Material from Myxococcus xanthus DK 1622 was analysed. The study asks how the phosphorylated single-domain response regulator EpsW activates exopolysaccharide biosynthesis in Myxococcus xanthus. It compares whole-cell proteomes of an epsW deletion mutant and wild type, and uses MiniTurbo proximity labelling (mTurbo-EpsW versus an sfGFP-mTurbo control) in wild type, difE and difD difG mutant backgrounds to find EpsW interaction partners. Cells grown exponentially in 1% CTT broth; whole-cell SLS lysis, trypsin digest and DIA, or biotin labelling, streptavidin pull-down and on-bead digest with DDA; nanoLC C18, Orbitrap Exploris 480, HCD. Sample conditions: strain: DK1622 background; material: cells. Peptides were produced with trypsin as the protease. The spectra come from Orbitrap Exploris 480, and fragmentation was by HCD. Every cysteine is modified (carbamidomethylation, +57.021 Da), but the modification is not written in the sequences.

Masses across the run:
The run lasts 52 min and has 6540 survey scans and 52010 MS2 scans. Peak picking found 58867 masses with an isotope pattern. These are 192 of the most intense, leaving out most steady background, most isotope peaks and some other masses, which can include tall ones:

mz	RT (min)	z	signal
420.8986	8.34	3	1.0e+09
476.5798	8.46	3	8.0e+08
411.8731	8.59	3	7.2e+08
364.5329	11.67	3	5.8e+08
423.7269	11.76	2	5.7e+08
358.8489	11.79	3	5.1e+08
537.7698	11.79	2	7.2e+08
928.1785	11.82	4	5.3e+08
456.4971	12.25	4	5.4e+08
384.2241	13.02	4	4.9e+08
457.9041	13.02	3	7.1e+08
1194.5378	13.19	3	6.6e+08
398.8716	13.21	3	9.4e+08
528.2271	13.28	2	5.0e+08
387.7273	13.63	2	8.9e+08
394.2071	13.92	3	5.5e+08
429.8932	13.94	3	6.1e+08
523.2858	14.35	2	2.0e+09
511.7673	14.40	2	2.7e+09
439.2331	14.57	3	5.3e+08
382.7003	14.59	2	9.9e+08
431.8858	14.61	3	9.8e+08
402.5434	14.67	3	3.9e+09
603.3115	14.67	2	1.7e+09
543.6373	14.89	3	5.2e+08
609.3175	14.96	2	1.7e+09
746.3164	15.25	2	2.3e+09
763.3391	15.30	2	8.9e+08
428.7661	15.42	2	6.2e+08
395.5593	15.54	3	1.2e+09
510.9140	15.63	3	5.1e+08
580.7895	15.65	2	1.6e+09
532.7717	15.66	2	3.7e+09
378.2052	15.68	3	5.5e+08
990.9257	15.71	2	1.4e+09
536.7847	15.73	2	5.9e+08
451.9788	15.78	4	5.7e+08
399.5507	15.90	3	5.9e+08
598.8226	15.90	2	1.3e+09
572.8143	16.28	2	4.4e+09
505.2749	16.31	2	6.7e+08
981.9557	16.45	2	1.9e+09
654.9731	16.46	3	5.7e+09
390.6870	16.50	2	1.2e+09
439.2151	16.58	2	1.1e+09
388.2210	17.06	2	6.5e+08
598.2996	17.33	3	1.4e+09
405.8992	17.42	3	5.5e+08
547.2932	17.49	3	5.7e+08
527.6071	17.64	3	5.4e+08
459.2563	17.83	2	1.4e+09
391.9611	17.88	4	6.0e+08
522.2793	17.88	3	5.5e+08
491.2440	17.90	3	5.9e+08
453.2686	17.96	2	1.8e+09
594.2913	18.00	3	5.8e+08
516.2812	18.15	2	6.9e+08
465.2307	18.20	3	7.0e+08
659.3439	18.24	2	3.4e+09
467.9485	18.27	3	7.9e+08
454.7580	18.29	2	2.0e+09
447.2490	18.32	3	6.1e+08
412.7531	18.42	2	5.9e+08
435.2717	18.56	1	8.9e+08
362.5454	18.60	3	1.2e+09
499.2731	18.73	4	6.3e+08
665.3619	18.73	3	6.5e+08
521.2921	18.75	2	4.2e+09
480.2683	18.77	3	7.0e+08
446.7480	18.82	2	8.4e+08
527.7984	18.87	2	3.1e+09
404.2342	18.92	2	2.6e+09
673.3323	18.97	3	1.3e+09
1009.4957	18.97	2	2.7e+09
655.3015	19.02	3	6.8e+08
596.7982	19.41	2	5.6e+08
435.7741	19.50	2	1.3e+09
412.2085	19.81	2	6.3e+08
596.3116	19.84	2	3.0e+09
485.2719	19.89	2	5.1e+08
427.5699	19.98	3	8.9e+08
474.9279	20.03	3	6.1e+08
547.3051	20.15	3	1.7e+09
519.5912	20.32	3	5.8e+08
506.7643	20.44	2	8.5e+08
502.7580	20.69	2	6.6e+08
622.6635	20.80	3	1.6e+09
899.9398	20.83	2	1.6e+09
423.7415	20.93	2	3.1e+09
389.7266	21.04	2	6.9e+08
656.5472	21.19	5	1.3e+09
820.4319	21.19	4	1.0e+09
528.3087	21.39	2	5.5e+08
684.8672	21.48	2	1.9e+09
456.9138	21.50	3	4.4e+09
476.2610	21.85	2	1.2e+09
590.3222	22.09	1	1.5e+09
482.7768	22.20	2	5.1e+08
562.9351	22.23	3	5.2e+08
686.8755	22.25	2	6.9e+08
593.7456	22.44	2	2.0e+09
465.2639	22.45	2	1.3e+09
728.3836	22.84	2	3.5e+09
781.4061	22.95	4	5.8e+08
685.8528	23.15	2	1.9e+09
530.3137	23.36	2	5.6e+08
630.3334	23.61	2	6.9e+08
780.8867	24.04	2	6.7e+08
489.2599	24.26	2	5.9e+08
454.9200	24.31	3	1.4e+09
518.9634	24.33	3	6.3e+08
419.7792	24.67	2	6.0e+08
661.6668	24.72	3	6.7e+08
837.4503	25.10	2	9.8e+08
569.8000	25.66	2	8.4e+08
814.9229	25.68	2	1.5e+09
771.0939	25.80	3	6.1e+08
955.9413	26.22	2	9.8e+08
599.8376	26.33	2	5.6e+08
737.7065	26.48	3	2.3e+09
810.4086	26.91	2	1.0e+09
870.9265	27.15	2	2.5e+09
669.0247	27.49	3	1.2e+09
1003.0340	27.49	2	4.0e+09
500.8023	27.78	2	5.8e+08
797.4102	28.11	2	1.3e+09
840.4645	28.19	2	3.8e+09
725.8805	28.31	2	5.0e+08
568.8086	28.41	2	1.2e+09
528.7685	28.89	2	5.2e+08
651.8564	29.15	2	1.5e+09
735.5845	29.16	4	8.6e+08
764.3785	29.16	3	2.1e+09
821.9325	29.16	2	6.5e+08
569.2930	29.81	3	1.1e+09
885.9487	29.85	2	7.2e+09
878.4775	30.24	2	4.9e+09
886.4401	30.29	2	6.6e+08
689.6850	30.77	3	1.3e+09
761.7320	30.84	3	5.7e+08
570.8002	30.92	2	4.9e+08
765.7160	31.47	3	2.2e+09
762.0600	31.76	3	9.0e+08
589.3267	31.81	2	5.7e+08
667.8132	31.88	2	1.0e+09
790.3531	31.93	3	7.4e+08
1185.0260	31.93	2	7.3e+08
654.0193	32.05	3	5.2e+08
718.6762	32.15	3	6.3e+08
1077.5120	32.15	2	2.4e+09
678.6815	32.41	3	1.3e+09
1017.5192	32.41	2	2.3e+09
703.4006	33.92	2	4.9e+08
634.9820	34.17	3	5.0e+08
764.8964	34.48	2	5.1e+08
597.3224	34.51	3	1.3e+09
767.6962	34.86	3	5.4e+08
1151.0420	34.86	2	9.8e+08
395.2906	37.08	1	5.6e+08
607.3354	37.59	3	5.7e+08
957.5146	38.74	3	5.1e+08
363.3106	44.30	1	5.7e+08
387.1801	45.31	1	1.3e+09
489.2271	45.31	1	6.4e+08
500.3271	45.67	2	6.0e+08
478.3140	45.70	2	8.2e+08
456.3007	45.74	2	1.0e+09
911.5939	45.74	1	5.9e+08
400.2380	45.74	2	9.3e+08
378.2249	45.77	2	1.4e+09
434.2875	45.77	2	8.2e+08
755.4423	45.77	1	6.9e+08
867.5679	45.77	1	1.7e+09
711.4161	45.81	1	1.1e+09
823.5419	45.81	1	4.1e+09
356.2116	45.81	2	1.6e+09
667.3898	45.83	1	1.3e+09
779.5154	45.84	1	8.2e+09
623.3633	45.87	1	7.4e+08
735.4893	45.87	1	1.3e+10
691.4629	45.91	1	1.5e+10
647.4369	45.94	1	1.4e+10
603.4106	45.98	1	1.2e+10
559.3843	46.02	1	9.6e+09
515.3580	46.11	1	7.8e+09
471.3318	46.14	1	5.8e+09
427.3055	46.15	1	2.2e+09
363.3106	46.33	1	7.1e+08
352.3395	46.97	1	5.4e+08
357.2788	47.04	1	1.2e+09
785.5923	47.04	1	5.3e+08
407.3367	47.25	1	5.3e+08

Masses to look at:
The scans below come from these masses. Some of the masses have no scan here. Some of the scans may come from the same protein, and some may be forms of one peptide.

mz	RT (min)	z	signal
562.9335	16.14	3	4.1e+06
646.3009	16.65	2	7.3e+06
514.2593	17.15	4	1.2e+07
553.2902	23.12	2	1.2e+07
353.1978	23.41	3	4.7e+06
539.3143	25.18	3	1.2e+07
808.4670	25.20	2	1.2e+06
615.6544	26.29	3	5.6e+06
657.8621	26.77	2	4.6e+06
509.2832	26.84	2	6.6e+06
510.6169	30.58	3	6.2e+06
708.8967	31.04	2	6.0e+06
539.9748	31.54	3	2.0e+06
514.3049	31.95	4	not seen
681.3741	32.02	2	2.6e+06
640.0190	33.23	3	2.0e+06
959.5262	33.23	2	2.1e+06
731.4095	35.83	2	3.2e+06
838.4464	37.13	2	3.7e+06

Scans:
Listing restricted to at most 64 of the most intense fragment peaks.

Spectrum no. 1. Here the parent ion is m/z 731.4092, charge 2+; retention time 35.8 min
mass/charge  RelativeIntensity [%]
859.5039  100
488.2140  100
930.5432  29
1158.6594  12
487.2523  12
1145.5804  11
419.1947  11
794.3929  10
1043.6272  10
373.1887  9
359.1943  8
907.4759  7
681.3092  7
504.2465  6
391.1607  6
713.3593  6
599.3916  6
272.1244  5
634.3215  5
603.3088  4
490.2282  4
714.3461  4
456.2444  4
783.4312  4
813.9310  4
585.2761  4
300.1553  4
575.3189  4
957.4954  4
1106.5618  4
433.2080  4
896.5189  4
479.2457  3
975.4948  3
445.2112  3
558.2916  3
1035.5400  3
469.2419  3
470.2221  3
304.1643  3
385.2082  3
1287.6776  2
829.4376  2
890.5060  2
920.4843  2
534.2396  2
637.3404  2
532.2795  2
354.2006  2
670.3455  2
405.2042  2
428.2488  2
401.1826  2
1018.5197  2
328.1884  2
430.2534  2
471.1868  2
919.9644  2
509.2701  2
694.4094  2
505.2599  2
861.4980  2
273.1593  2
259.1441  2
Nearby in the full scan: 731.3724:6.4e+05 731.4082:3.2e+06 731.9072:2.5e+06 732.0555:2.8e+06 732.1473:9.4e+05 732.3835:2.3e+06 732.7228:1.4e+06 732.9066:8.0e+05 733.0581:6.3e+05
Plausible peptides:
#1 FGVDLAPYPTLLR - almost certain
From: Maleylacetoacetate isomerase (maiA, Q1CYQ1)
Identified fragments:
ion	m/z
y5	599.3916
y7 +PY	859.5039
y7^2	430.2534
y8 +A	930.5432
y9 +L	1043.6272
y10 +D	1158.6594
b3 +FGV	304.1643
b4 +D	419.1947
b5 +L	532.2795
b6 +A	603.3088
b12	1287.6776
b4-18	401.1826
a6	575.3189
int(GVD)	272.1244
int(DLA)	300.1553
int(VDL)	328.1884
int(GVDL)	385.2082
Looks chimeric with: TKEDLTSVTLAQIIFEEEK, charge 3, m/z 732.06; its peaks: b3 359.1943, y4 534.2396, y5 681.3092, y6 794.3929, y7 907.4759, b9 975.4948, y8 1035.5400

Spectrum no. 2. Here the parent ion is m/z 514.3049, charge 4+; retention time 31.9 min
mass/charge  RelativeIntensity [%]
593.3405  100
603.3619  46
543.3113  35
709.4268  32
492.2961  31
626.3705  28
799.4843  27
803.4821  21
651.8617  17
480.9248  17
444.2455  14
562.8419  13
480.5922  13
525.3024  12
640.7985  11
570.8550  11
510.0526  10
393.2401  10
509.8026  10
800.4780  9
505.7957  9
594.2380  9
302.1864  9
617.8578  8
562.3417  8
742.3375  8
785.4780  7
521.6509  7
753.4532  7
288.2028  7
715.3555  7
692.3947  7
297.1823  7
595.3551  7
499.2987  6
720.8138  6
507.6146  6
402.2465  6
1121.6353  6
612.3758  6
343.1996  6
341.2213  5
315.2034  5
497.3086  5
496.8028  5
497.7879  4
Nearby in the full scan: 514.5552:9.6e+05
Plausible peptides:
#1 KVDTVPLKELQPLTGFIR - almost certain
From: Cys-tRNA(Pro)/Cys-tRNA(Cys) deacylase (MXAN_2533, Q1D9C1)
Identified fragments:
ion	m/z
y2 +IR	288.2028
y4 +GF	492.2961
y5 +T	593.3405
y7 +PL	803.4821
y7^2	402.2465
b3 +KVD	343.1996
b4 +T	444.2455
b5 +V	543.3113
b7 +PL	753.4532
b9^2 +KE	505.7957
b10^2 +L	562.3417
b11^2 +Q	626.3705
b14^3 +PLT	521.6509
y7-18	785.4780
y7-18^2	393.2401
b5-18	525.3024
b11-17^2	617.8578
a3	315.2034
precursor-18^4	509.8026
precursor-17^4	510.0526
int(PLKELQ)	709.4268

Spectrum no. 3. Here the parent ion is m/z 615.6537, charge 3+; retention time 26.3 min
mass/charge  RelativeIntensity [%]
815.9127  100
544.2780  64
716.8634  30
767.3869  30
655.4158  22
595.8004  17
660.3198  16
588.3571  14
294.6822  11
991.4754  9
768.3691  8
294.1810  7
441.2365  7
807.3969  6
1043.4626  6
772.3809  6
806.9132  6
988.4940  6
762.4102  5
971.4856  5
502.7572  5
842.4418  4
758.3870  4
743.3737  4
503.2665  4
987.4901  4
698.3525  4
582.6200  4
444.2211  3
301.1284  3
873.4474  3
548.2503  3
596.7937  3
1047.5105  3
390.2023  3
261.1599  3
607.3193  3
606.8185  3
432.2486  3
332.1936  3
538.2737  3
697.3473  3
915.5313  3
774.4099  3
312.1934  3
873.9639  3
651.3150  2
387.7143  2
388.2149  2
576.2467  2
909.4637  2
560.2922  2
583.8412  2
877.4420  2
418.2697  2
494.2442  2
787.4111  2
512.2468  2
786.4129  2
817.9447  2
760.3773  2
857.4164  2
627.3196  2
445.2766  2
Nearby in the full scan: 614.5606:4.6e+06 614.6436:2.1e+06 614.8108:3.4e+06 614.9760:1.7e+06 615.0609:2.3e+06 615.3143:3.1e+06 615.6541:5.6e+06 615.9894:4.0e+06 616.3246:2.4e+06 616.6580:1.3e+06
Plausible peptides:
#1 TLPTLEWTEADGTVRR - almost certain
From: Maleylacetoacetate isomerase (maiA, Q1CYQ1)
Identified fragments:
ion	m/z
y5	588.3571
y5^2	294.6822
y7^2 +AD	387.7143
y9^2 +TE	502.7572
y10^2 +W	595.8004
y11^2 +E	660.3198
y12^2 +L	716.8634
y13^2 +T	767.3869
y14^2 +P	815.9127
y14^3	544.2780
b3 +TLP	312.1934
y9-17	987.4901
y9-17^2	494.2442
y11-18^2	651.3150
y13-18^2	758.3870
y14-18^2	806.9132
y14-17^2	807.3969
b3-18	294.1810
int(PTLE)	441.2365
y7^2 iso1	388.2149

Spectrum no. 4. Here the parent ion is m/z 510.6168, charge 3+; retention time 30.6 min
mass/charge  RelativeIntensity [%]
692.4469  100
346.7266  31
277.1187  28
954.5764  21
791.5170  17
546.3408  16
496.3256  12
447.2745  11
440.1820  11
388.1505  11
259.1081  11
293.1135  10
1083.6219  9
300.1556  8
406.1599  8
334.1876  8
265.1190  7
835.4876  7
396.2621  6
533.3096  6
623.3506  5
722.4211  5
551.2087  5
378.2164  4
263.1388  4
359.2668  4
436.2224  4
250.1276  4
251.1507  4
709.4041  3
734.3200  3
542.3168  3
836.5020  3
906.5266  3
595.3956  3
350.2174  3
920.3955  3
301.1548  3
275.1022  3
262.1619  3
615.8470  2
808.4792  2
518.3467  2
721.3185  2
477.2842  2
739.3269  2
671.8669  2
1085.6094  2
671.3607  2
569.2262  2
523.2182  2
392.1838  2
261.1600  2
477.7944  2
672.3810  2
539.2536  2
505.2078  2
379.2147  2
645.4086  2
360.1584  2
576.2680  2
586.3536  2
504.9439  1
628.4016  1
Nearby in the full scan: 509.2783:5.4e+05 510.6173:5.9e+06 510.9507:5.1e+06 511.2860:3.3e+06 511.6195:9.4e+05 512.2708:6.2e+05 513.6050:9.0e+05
Plausible peptides:
#1 GLEFEYVPVHLVK - almost certain
From: Maleylacetoacetate isomerase (maiA, Q1CYQ1)
Identified fragments:
ion	m/z
y3 +LVK	359.2668
y4 +H	496.3256
y5 +V	595.3956
y6 +P	692.4469
y6^2	346.7266
y7 +V	791.5170
y7^2	396.2621
y8 +Y	954.5764
y8^2	477.7944
y9 +E	1083.6219
y9^2	542.3168
y10^2 +F	615.8470
b3 +GLE	300.1556
b5 +FE	576.2680
b6 +Y	739.3269
y9-18^2	533.3096
y11-18^2	671.3607
b6-18	721.3185
precursor-17^3	504.9439
int(HL)	251.1507
int(EF-18)	259.1081
int(YV)	263.1388
int(EY-28)	265.1190
int(EY-18)	275.1022
int(EF)	277.1187
int(EY)	293.1135
int(PVH)	334.1876
int(VHL)	350.2174
int(EFE-18)	388.1505
int(EYV)	392.1838
int(EFE)	406.1599
int(FEY)	440.1820
int(PVHL)	447.2745
int(FEYV)	539.2536
int(PVHLV)	546.3408
int(EFEY)	569.2262
y11-18^2 iso1	671.8669

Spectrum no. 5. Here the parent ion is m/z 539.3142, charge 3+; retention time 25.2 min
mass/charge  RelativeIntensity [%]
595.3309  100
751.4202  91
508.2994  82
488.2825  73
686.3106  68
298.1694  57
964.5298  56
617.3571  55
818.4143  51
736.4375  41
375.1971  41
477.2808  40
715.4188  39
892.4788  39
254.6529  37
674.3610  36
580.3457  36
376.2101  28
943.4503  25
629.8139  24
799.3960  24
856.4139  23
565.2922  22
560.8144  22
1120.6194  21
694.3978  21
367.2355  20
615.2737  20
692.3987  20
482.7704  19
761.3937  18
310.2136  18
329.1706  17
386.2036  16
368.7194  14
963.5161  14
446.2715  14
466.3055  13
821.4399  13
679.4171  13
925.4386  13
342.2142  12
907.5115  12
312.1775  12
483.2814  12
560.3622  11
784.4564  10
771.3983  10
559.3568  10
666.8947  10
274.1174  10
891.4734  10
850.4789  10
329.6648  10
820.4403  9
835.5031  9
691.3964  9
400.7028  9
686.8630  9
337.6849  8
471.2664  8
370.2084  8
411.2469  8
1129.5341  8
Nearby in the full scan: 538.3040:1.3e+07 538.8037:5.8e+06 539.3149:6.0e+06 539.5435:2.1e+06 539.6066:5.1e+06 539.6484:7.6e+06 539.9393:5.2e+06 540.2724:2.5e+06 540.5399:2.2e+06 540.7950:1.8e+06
Plausible peptides:
#1 SVPVIGVGGVGVSPVHR - almost certain
From: Acetyltransferase, GNAT family (MXAN_5851, Q1D035)
Identified fragments:
ion	m/z
y2 +HR	312.1775
y3 +V	411.2469
y4 +P	508.2994
y4^2	254.6529
y5 +S	595.3309
y5^2	298.1694
y6 +V	694.3978
y7 +G	751.4202
y7^2	376.2101
y9 +GV	907.5115
y10 +G	964.5298
y10^2	482.7704
y12 +GV	1120.6194
y12^2	560.8144
y13^2 +I	617.3571
y14^2 +V	666.8947
y15^2 +P	715.4188
y15^3	477.2808
int(PVI)	310.2136
int(PVIG)	367.2355
int(PVIGV)	466.3055
Looks chimeric with: AEREEALGSWLEAR, charge 3, m/z 539.60; its peaks: y3 375.1971, y4 488.2825, b5 615.2737, y5 674.3610, b6 686.3106, y6 761.3937, b7 799.3960, y7 818.4143, b8 856.4139, b9 943.4503, b10 1129.5341

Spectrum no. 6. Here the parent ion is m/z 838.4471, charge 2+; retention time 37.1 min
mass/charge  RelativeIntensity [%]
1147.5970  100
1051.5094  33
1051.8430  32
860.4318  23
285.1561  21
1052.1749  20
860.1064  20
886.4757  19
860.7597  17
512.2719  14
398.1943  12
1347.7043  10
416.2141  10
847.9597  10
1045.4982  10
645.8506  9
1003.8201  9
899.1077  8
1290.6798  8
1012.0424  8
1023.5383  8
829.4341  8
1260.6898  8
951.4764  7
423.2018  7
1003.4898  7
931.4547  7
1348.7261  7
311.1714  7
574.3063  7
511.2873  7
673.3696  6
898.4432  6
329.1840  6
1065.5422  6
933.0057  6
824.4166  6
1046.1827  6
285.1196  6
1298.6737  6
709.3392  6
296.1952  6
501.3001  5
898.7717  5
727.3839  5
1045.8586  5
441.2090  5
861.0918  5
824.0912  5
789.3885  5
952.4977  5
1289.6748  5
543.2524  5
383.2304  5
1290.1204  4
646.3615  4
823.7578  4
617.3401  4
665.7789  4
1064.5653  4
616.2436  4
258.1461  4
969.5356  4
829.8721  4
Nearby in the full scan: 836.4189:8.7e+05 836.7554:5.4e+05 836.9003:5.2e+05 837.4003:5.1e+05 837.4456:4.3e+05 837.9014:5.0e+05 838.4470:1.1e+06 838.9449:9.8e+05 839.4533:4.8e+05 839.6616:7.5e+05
Plausible peptides:
#1 LSQSLPVLEYLEER - highly likely
From: Maleylacetoacetate isomerase (maiA, Q1CYQ1)
Identified fragments:
ion	m/z
y5	709.3392
y7 +LE	951.4764
y9 +PV	1147.5970
y9^2	574.3063
y10 +L	1260.6898
y11 +S	1347.7043
b3 +LSQ	329.1840
b4 +S	416.2141
b3-18	311.1714
b5-18	511.2873
b5-17	512.2719
precursor-18^2	829.4341

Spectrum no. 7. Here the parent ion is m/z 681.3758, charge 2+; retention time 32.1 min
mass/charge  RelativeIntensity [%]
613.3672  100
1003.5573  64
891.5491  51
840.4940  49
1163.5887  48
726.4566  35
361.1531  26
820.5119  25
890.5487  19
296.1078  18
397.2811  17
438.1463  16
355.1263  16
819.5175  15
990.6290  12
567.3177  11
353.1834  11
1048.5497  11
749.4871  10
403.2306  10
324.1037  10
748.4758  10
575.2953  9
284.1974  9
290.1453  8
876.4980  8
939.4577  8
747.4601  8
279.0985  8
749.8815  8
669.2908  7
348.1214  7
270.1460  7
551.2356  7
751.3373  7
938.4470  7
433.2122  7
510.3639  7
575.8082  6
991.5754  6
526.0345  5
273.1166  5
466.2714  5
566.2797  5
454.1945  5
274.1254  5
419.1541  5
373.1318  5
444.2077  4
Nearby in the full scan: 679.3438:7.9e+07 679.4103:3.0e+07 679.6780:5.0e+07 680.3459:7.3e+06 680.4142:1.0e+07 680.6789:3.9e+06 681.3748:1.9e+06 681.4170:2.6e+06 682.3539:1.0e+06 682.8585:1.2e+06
Plausible peptides:
#1 EGGEVAATLVFIR - highly likely
From: Acetyltransferase, GNAT family (MXAN_5851, Q1D035)
Identified fragments:
ion	m/z
y6	748.4758
y7 +A	819.5175
y8 +A	890.5487
b4	373.1318
b4-18	355.1263
b5-18	454.1945

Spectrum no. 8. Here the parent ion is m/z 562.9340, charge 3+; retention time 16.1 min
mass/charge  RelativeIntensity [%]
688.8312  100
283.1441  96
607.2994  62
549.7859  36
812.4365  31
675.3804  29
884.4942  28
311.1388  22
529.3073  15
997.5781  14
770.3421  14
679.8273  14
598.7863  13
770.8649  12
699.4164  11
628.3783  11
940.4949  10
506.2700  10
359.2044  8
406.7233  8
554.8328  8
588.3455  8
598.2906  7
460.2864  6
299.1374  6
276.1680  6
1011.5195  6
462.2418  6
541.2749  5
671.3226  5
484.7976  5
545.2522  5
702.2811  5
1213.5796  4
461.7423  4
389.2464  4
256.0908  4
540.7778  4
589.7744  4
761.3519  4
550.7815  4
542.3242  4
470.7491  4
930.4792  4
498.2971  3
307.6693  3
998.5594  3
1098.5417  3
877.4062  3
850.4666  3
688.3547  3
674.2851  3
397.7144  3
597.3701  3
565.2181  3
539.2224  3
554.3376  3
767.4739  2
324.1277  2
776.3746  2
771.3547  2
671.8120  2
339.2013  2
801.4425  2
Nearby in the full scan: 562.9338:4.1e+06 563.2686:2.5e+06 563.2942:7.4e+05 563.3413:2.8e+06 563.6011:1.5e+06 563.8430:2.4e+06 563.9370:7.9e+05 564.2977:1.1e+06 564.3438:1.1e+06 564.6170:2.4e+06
Plausible peptides: unidentified
Part of the spectrum fits: KLNAAVGIPSR, charge 2, m/z 563.34; its peaks: y3 359.2044, y5 529.3073, b6 597.3701, y6 628.3783, y7 699.4164, b8 767.4739, y9 884.4942, y10 997.5781

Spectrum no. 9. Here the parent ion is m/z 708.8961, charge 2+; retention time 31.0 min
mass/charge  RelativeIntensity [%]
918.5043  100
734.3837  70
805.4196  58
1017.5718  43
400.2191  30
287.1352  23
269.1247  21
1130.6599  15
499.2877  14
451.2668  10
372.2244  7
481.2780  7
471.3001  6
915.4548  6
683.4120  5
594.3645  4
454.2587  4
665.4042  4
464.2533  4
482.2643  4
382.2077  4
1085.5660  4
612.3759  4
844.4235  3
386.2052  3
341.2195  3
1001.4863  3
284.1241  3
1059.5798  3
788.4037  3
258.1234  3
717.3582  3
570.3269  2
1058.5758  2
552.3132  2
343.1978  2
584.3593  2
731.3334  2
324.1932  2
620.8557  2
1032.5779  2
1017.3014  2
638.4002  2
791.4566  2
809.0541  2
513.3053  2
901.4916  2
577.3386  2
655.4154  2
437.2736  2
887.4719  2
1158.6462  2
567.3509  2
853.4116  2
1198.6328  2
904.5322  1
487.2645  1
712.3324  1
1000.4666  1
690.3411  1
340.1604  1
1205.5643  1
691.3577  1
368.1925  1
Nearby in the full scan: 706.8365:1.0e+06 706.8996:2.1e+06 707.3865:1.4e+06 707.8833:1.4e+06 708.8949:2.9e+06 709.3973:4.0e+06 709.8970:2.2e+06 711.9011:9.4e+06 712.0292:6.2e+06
Plausible peptides:
#1 GTQLVLAPADYLR - almost certain
From: Cys-tRNA(Pro)/Cys-tRNA(Cys) deacylase (MXAN_2533, Q1D9C1)
Identified fragments:
ion	m/z
y3 +YLR	451.2668
y6 +PAD	734.3837
y7 +A	805.4196
y8 +L	918.5043
y9 +V	1017.5718
y10 +L	1130.6599
b3 +GTQ	287.1352
b4 +L	400.2191
b5 +V	499.2877
b6 +L	612.3759
b7 +A	683.4120
y6-17	717.3582
y11-18^2	620.8557
b3-18	269.1247
b4-18	382.2077
b5-18	481.2780
b5-17	482.2643
b6-18	594.3645
b7-18	665.4042
a4	372.2244
a7	655.4154
int(PAD)	284.1241
int(QLV)	341.2195
int(TQL)	343.1978

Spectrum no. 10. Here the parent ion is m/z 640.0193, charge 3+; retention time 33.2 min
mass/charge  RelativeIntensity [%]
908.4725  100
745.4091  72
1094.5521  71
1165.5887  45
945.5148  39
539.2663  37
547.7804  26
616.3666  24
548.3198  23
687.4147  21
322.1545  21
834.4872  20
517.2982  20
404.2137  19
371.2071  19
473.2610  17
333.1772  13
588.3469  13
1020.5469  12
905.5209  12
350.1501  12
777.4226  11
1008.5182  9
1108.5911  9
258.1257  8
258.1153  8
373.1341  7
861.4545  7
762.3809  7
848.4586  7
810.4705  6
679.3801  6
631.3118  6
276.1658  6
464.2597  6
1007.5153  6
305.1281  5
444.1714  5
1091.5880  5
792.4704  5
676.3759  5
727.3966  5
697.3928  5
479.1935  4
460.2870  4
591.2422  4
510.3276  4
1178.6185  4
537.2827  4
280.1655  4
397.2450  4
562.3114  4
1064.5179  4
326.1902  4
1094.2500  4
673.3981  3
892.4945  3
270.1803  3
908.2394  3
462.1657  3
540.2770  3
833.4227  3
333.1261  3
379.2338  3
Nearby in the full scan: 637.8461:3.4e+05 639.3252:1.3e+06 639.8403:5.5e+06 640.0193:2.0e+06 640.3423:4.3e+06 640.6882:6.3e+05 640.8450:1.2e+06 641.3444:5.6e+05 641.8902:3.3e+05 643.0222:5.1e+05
Plausible peptides:
#1 ATGAPLSVLYPATQPLYR - highly likely
From: Acetyltransferase, GNAT family (MXAN_5851, Q1D035)
Identified fragments:
ion	m/z
y4	548.3198
y5 +Q	676.3759
y6 +T	777.4226
y7 +A	848.4586
y8 +P	945.5148
y8^2	473.2610
y9 +Y	1108.5911
b8	697.3928
b9 +L	810.4705
y8-18^2	464.2597
b8-18	679.3801
b9-18	792.4704
Looks chimeric with: IAWYEVLAGEK, charge 2, m/z 639.84; its peaks: y3 333.1772, b3 371.2071, y4 404.2137, y5 517.2982, y6 616.3666, y7 745.4091, b6 762.3809, y8 908.4725, y9 1094.5521, y10 1165.5887

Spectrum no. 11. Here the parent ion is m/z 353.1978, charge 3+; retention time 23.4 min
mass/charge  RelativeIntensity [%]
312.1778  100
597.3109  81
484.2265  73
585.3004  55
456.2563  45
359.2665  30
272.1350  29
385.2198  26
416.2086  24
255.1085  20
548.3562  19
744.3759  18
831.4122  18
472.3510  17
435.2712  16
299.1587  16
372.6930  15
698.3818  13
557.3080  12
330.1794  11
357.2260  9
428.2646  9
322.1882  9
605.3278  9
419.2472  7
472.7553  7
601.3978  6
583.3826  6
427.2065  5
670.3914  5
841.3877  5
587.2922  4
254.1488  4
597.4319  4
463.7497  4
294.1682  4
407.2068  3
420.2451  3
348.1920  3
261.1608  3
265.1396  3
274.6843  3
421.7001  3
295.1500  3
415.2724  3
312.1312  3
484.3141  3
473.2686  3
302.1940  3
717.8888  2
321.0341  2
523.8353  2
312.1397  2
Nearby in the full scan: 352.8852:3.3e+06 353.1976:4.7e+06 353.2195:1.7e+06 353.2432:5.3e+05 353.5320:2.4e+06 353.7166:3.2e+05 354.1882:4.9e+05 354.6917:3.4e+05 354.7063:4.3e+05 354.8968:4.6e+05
Plausible peptides:
#1 ILSFLGDHR - almost certain
From: Acetyltransferase, GNAT family (MXAN_5851, Q1D035)
Identified fragments:
ion	m/z
y2 +HR	312.1778
y3 +D	427.2065
y4 +G	484.2265
y5 +L	597.3109
y5^2	299.1587
y6 +F	744.3759
y6^2	372.6930
y7 +S	831.4122
y7^2	416.2086
y8^2 +L	472.7553
y2-18	294.1682
y2-17	295.1500
y7-18^2	407.2068
y8-18^2	463.7497
int(FL)	261.1608
int(LSF-18)	330.1794
int(LSF)	348.1920
Looks chimeric with: DRIAELLVK, charge 3, m/z 352.89; its peaks: b2 272.1350, y3 359.2665, b3 385.2198, b4 456.2563, y4 472.3510, b5 585.3004, b6 698.3818

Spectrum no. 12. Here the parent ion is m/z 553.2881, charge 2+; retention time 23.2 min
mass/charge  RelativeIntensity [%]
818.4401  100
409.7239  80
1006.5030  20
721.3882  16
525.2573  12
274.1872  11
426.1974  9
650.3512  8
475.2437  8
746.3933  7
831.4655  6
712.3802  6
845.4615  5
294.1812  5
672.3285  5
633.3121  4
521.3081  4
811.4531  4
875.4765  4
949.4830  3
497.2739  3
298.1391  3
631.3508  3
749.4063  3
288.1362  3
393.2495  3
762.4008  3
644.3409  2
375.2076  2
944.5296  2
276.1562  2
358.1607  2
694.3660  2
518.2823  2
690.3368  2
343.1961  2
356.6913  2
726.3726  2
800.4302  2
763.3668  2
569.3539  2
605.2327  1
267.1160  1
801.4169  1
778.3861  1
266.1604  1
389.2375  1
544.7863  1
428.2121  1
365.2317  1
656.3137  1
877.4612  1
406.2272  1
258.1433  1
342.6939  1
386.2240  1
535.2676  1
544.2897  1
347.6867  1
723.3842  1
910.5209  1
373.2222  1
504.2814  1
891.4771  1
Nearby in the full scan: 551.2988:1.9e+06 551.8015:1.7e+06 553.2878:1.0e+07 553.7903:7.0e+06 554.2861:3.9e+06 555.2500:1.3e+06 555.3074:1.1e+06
Plausible peptides:
#1 VGMPAEQVFK - almost certain
From: Cys-tRNA(Pro)/Cys-tRNA(Cys) deacylase (MXAN_2533, Q1D9C1)
Identified fragments:
ion	m/z
y2 +FK	294.1812
y3 +V	393.2495
y4 +Q	521.3081
y5 +E	650.3512
y6 +A	721.3882
y7 +P	818.4401
y7^2	409.7239
y8 +M	949.4830
y8^2	475.2437
y9 +G	1006.5030
b3 +VGM	288.1362
y4-17	504.2814
y7-18	800.4302
y7-17	801.4169
int(PAE)	298.1391
int(PAEQ)	426.1974
int(AEQV)	428.2121

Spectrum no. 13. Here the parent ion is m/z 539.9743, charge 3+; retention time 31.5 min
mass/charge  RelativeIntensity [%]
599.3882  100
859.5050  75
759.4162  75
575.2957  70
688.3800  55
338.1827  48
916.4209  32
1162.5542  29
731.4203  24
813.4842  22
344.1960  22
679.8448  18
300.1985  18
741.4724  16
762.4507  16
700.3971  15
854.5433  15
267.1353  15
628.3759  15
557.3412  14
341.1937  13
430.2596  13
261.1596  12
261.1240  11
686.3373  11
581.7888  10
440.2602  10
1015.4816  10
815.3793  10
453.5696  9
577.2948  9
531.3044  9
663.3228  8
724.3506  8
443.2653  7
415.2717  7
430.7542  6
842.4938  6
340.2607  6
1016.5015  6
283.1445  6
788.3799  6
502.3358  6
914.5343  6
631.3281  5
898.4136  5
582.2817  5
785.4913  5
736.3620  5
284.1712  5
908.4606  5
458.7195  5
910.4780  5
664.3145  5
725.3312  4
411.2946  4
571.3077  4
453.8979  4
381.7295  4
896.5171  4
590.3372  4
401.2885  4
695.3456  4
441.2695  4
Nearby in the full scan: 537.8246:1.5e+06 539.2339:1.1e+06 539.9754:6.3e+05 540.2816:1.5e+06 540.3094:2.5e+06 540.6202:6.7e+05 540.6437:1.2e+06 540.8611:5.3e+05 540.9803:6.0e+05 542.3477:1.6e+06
Relative to scan 1, this peptide measures about 156.10 Da heavier. The peaks in common include scan 1's y5, y7 and y7^2. Moved by the same mass: that scan's b4 to 575.2957 (b5 here), b5 to 688.3800 (b6 here), b6 to 759.4162 (b7 here).
Plausible peptides:
#1 RFGVDLAPYPTLLR - almost certain
From: Maleylacetoacetate isomerase (maiA, Q1CYQ1)
Identified fragments:
ion	m/z
y3 +LLR	401.2885
y4 +T	502.3358
y5 +P	599.3882
y5^2	300.1985
y6 +Y	762.4507
y6^2	381.7295
y7 +P	859.5050
y7^2	430.2596
b5	575.2957
b6 +L	688.3800
b7 +A	759.4162
a7	731.4203
int(PY)	261.1240

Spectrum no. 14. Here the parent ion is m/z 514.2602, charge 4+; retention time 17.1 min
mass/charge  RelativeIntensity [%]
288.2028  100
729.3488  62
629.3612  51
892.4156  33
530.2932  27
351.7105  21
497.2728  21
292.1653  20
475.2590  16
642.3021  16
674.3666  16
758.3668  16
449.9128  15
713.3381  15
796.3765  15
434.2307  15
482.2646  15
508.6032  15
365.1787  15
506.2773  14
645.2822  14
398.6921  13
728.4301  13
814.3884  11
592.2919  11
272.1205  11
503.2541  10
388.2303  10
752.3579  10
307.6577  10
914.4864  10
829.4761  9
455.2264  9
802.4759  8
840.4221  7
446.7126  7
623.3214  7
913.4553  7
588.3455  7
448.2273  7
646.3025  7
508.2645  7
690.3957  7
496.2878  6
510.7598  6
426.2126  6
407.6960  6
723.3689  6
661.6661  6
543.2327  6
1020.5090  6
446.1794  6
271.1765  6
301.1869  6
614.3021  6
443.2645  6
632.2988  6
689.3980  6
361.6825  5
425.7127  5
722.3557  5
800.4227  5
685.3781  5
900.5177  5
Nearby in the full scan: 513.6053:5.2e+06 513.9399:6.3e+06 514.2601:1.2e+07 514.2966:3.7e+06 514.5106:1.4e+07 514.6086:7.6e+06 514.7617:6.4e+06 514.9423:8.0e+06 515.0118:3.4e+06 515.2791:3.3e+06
Plausible peptides: unidentified
Part of the spectrum fits: CREPVATVVSAAGPK, charge 3, m/z 514.61; its peaks: y3 301.1869, y5 443.2645, b3 446.1794, y6 530.2932, b4 543.2327, y7 629.3612, b5 642.3021, b6 713.3381, y8 728.4301, b7 814.3884, y9 829.4761, y10 900.5177, b8 913.4553

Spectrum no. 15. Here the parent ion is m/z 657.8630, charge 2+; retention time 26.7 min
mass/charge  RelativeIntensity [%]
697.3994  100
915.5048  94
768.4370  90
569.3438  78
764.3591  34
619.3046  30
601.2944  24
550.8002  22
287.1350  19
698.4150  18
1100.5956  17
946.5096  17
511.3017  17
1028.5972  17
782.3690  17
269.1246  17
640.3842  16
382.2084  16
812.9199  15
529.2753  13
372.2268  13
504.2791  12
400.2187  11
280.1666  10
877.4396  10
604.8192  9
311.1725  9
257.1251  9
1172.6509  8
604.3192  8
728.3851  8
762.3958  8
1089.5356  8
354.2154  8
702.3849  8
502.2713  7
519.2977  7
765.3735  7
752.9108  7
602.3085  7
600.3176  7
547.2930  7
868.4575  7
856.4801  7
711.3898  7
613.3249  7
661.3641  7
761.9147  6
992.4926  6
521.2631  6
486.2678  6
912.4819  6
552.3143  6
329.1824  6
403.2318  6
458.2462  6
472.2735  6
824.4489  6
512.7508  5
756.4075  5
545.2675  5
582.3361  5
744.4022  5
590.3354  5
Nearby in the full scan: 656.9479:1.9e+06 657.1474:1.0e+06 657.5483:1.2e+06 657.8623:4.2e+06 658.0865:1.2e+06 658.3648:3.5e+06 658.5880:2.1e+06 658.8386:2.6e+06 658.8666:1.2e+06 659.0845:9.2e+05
Plausible peptides:
#1 AAGSLFAGAPPSLR - almost certain
From: Acetyltransferase, GNAT family (MXAN_5851, Q1D035)
Identified fragments:
ion	m/z
y5	569.3438
y6 +A	640.3842
y7 +G	697.3994
y8 +A	768.4370
y9 +F	915.5048
y10 +L	1028.5972
y12 +GS	1172.6509
b4	287.1350
b5 +L	400.2187
b6 +F	547.2930
y5-17	552.3143
b4-18	269.1246
b5-18	382.2084
b6-18	529.2753
b7-18	600.3176
b9-18	728.3851
a5	372.2268
a6	519.2977
int(AGSL)	329.1824

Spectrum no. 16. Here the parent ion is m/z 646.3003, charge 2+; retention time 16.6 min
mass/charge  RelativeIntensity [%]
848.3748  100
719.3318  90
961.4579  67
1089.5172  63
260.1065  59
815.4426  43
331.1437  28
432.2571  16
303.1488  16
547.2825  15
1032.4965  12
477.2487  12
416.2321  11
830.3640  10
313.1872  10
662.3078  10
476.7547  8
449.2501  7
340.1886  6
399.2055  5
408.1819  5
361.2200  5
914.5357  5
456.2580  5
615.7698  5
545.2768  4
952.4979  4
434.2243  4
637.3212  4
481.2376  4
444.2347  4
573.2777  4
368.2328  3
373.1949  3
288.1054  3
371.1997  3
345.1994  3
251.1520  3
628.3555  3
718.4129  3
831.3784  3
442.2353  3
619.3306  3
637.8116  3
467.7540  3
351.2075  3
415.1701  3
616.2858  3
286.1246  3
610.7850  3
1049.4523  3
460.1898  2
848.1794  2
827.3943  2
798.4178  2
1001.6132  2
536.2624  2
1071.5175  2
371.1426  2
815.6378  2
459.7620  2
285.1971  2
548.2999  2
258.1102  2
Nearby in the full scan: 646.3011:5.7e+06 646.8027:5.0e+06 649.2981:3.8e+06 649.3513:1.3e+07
Plausible peptides:
#1 AMGALEGDDASVR - almost certain
From: Acetyltransferase, GNAT family (MXAN_5851, Q1D035)
Identified fragments:
ion	m/z
y3 +SVR	361.2200
y4 +A	432.2571
y5 +D	547.2825
y6 +D	662.3078
y7 +G	719.3318
y8 +E	848.3748
y9 +L	961.4579
y9^2	481.2376
y10 +A	1032.4965
y11 +G	1089.5172
y12^2 +M	610.7850
b3 +AMG	260.1065
b4 +A	331.1437
y8-18	830.3640
y11-18^2	536.2624
a4	303.1488

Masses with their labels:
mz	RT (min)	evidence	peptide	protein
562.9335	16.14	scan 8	not assigned	-
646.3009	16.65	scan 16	AMGALEGDDASVR	Acetyltransferase, GNAT family (Q1D035)
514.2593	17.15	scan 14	not assigned	-
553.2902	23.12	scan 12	VGMPAEQVFK	Cys-tRNA(Pro)/Cys-tRNA(Cys) deacylase (Q1D9C1)
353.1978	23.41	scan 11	ILSFLGDHR	Acetyltransferase, GNAT family (Q1D035)
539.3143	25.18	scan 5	SVPVIGVGGVGVSPVHR	Acetyltransferase, GNAT family (Q1D035)
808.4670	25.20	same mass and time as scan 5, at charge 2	SVPVIGVGGVGVSPVHR	Acetyltransferase, GNAT family (Q1D035)
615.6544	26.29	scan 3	TLPTLEWTEADGTVRR	maiA
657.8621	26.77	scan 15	AAGSLFAGAPPSLR	Acetyltransferase, GNAT family (Q1D035)
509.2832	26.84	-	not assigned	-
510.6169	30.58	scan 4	GLEFEYVPVHLVK	maiA
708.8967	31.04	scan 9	GTQLVLAPADYLR	Cys-tRNA(Pro)/Cys-tRNA(Cys) deacylase (Q1D9C1)
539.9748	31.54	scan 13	RFGVDLAPYPTLLR	maiA
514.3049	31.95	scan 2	KVDTVPLKELQPLTGFIR	Cys-tRNA(Pro)/Cys-tRNA(Cys) deacylase (Q1D9C1)
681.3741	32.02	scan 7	EGGEVAATLVFIR	Acetyltransferase, GNAT family (Q1D035)
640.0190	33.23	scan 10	ATGAPLSVLYPATQPLYR	Acetyltransferase, GNAT family (Q1D035)
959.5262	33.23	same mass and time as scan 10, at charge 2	ATGAPLSVLYPATQPLYR	Acetyltransferase, GNAT family (Q1D035)
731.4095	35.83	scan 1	FGVDLAPYPTLLR	maiA
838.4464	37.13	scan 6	LSQSLPVLEYLEER	maiA

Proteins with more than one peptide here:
- Scans 1, 3, 4, 6 and 13: 5 peptides of Maleylacetoacetate isomerase (maiA, Q1CYQ1). These scans cover residues 26-38, 56-85 and 181-194 of its 219 residues.
- Scans 2, 9 and 12: 3 peptides of Cys-tRNA(Pro)/Cys-tRNA(Cys) deacylase (MXAN_2533, Q1D9C1). These scans cover residues 37-46, 81-98 and 132-144 of its 158 residues.
- Scans 5, 7, 10, 11, 15 and 16: 6 peptides of Acetyltransferase, GNAT family (MXAN_5851, Q1D035). These scans cover residues 61-73, 82-98, 116-133, 251-259 and 373-399 of its 402 residues.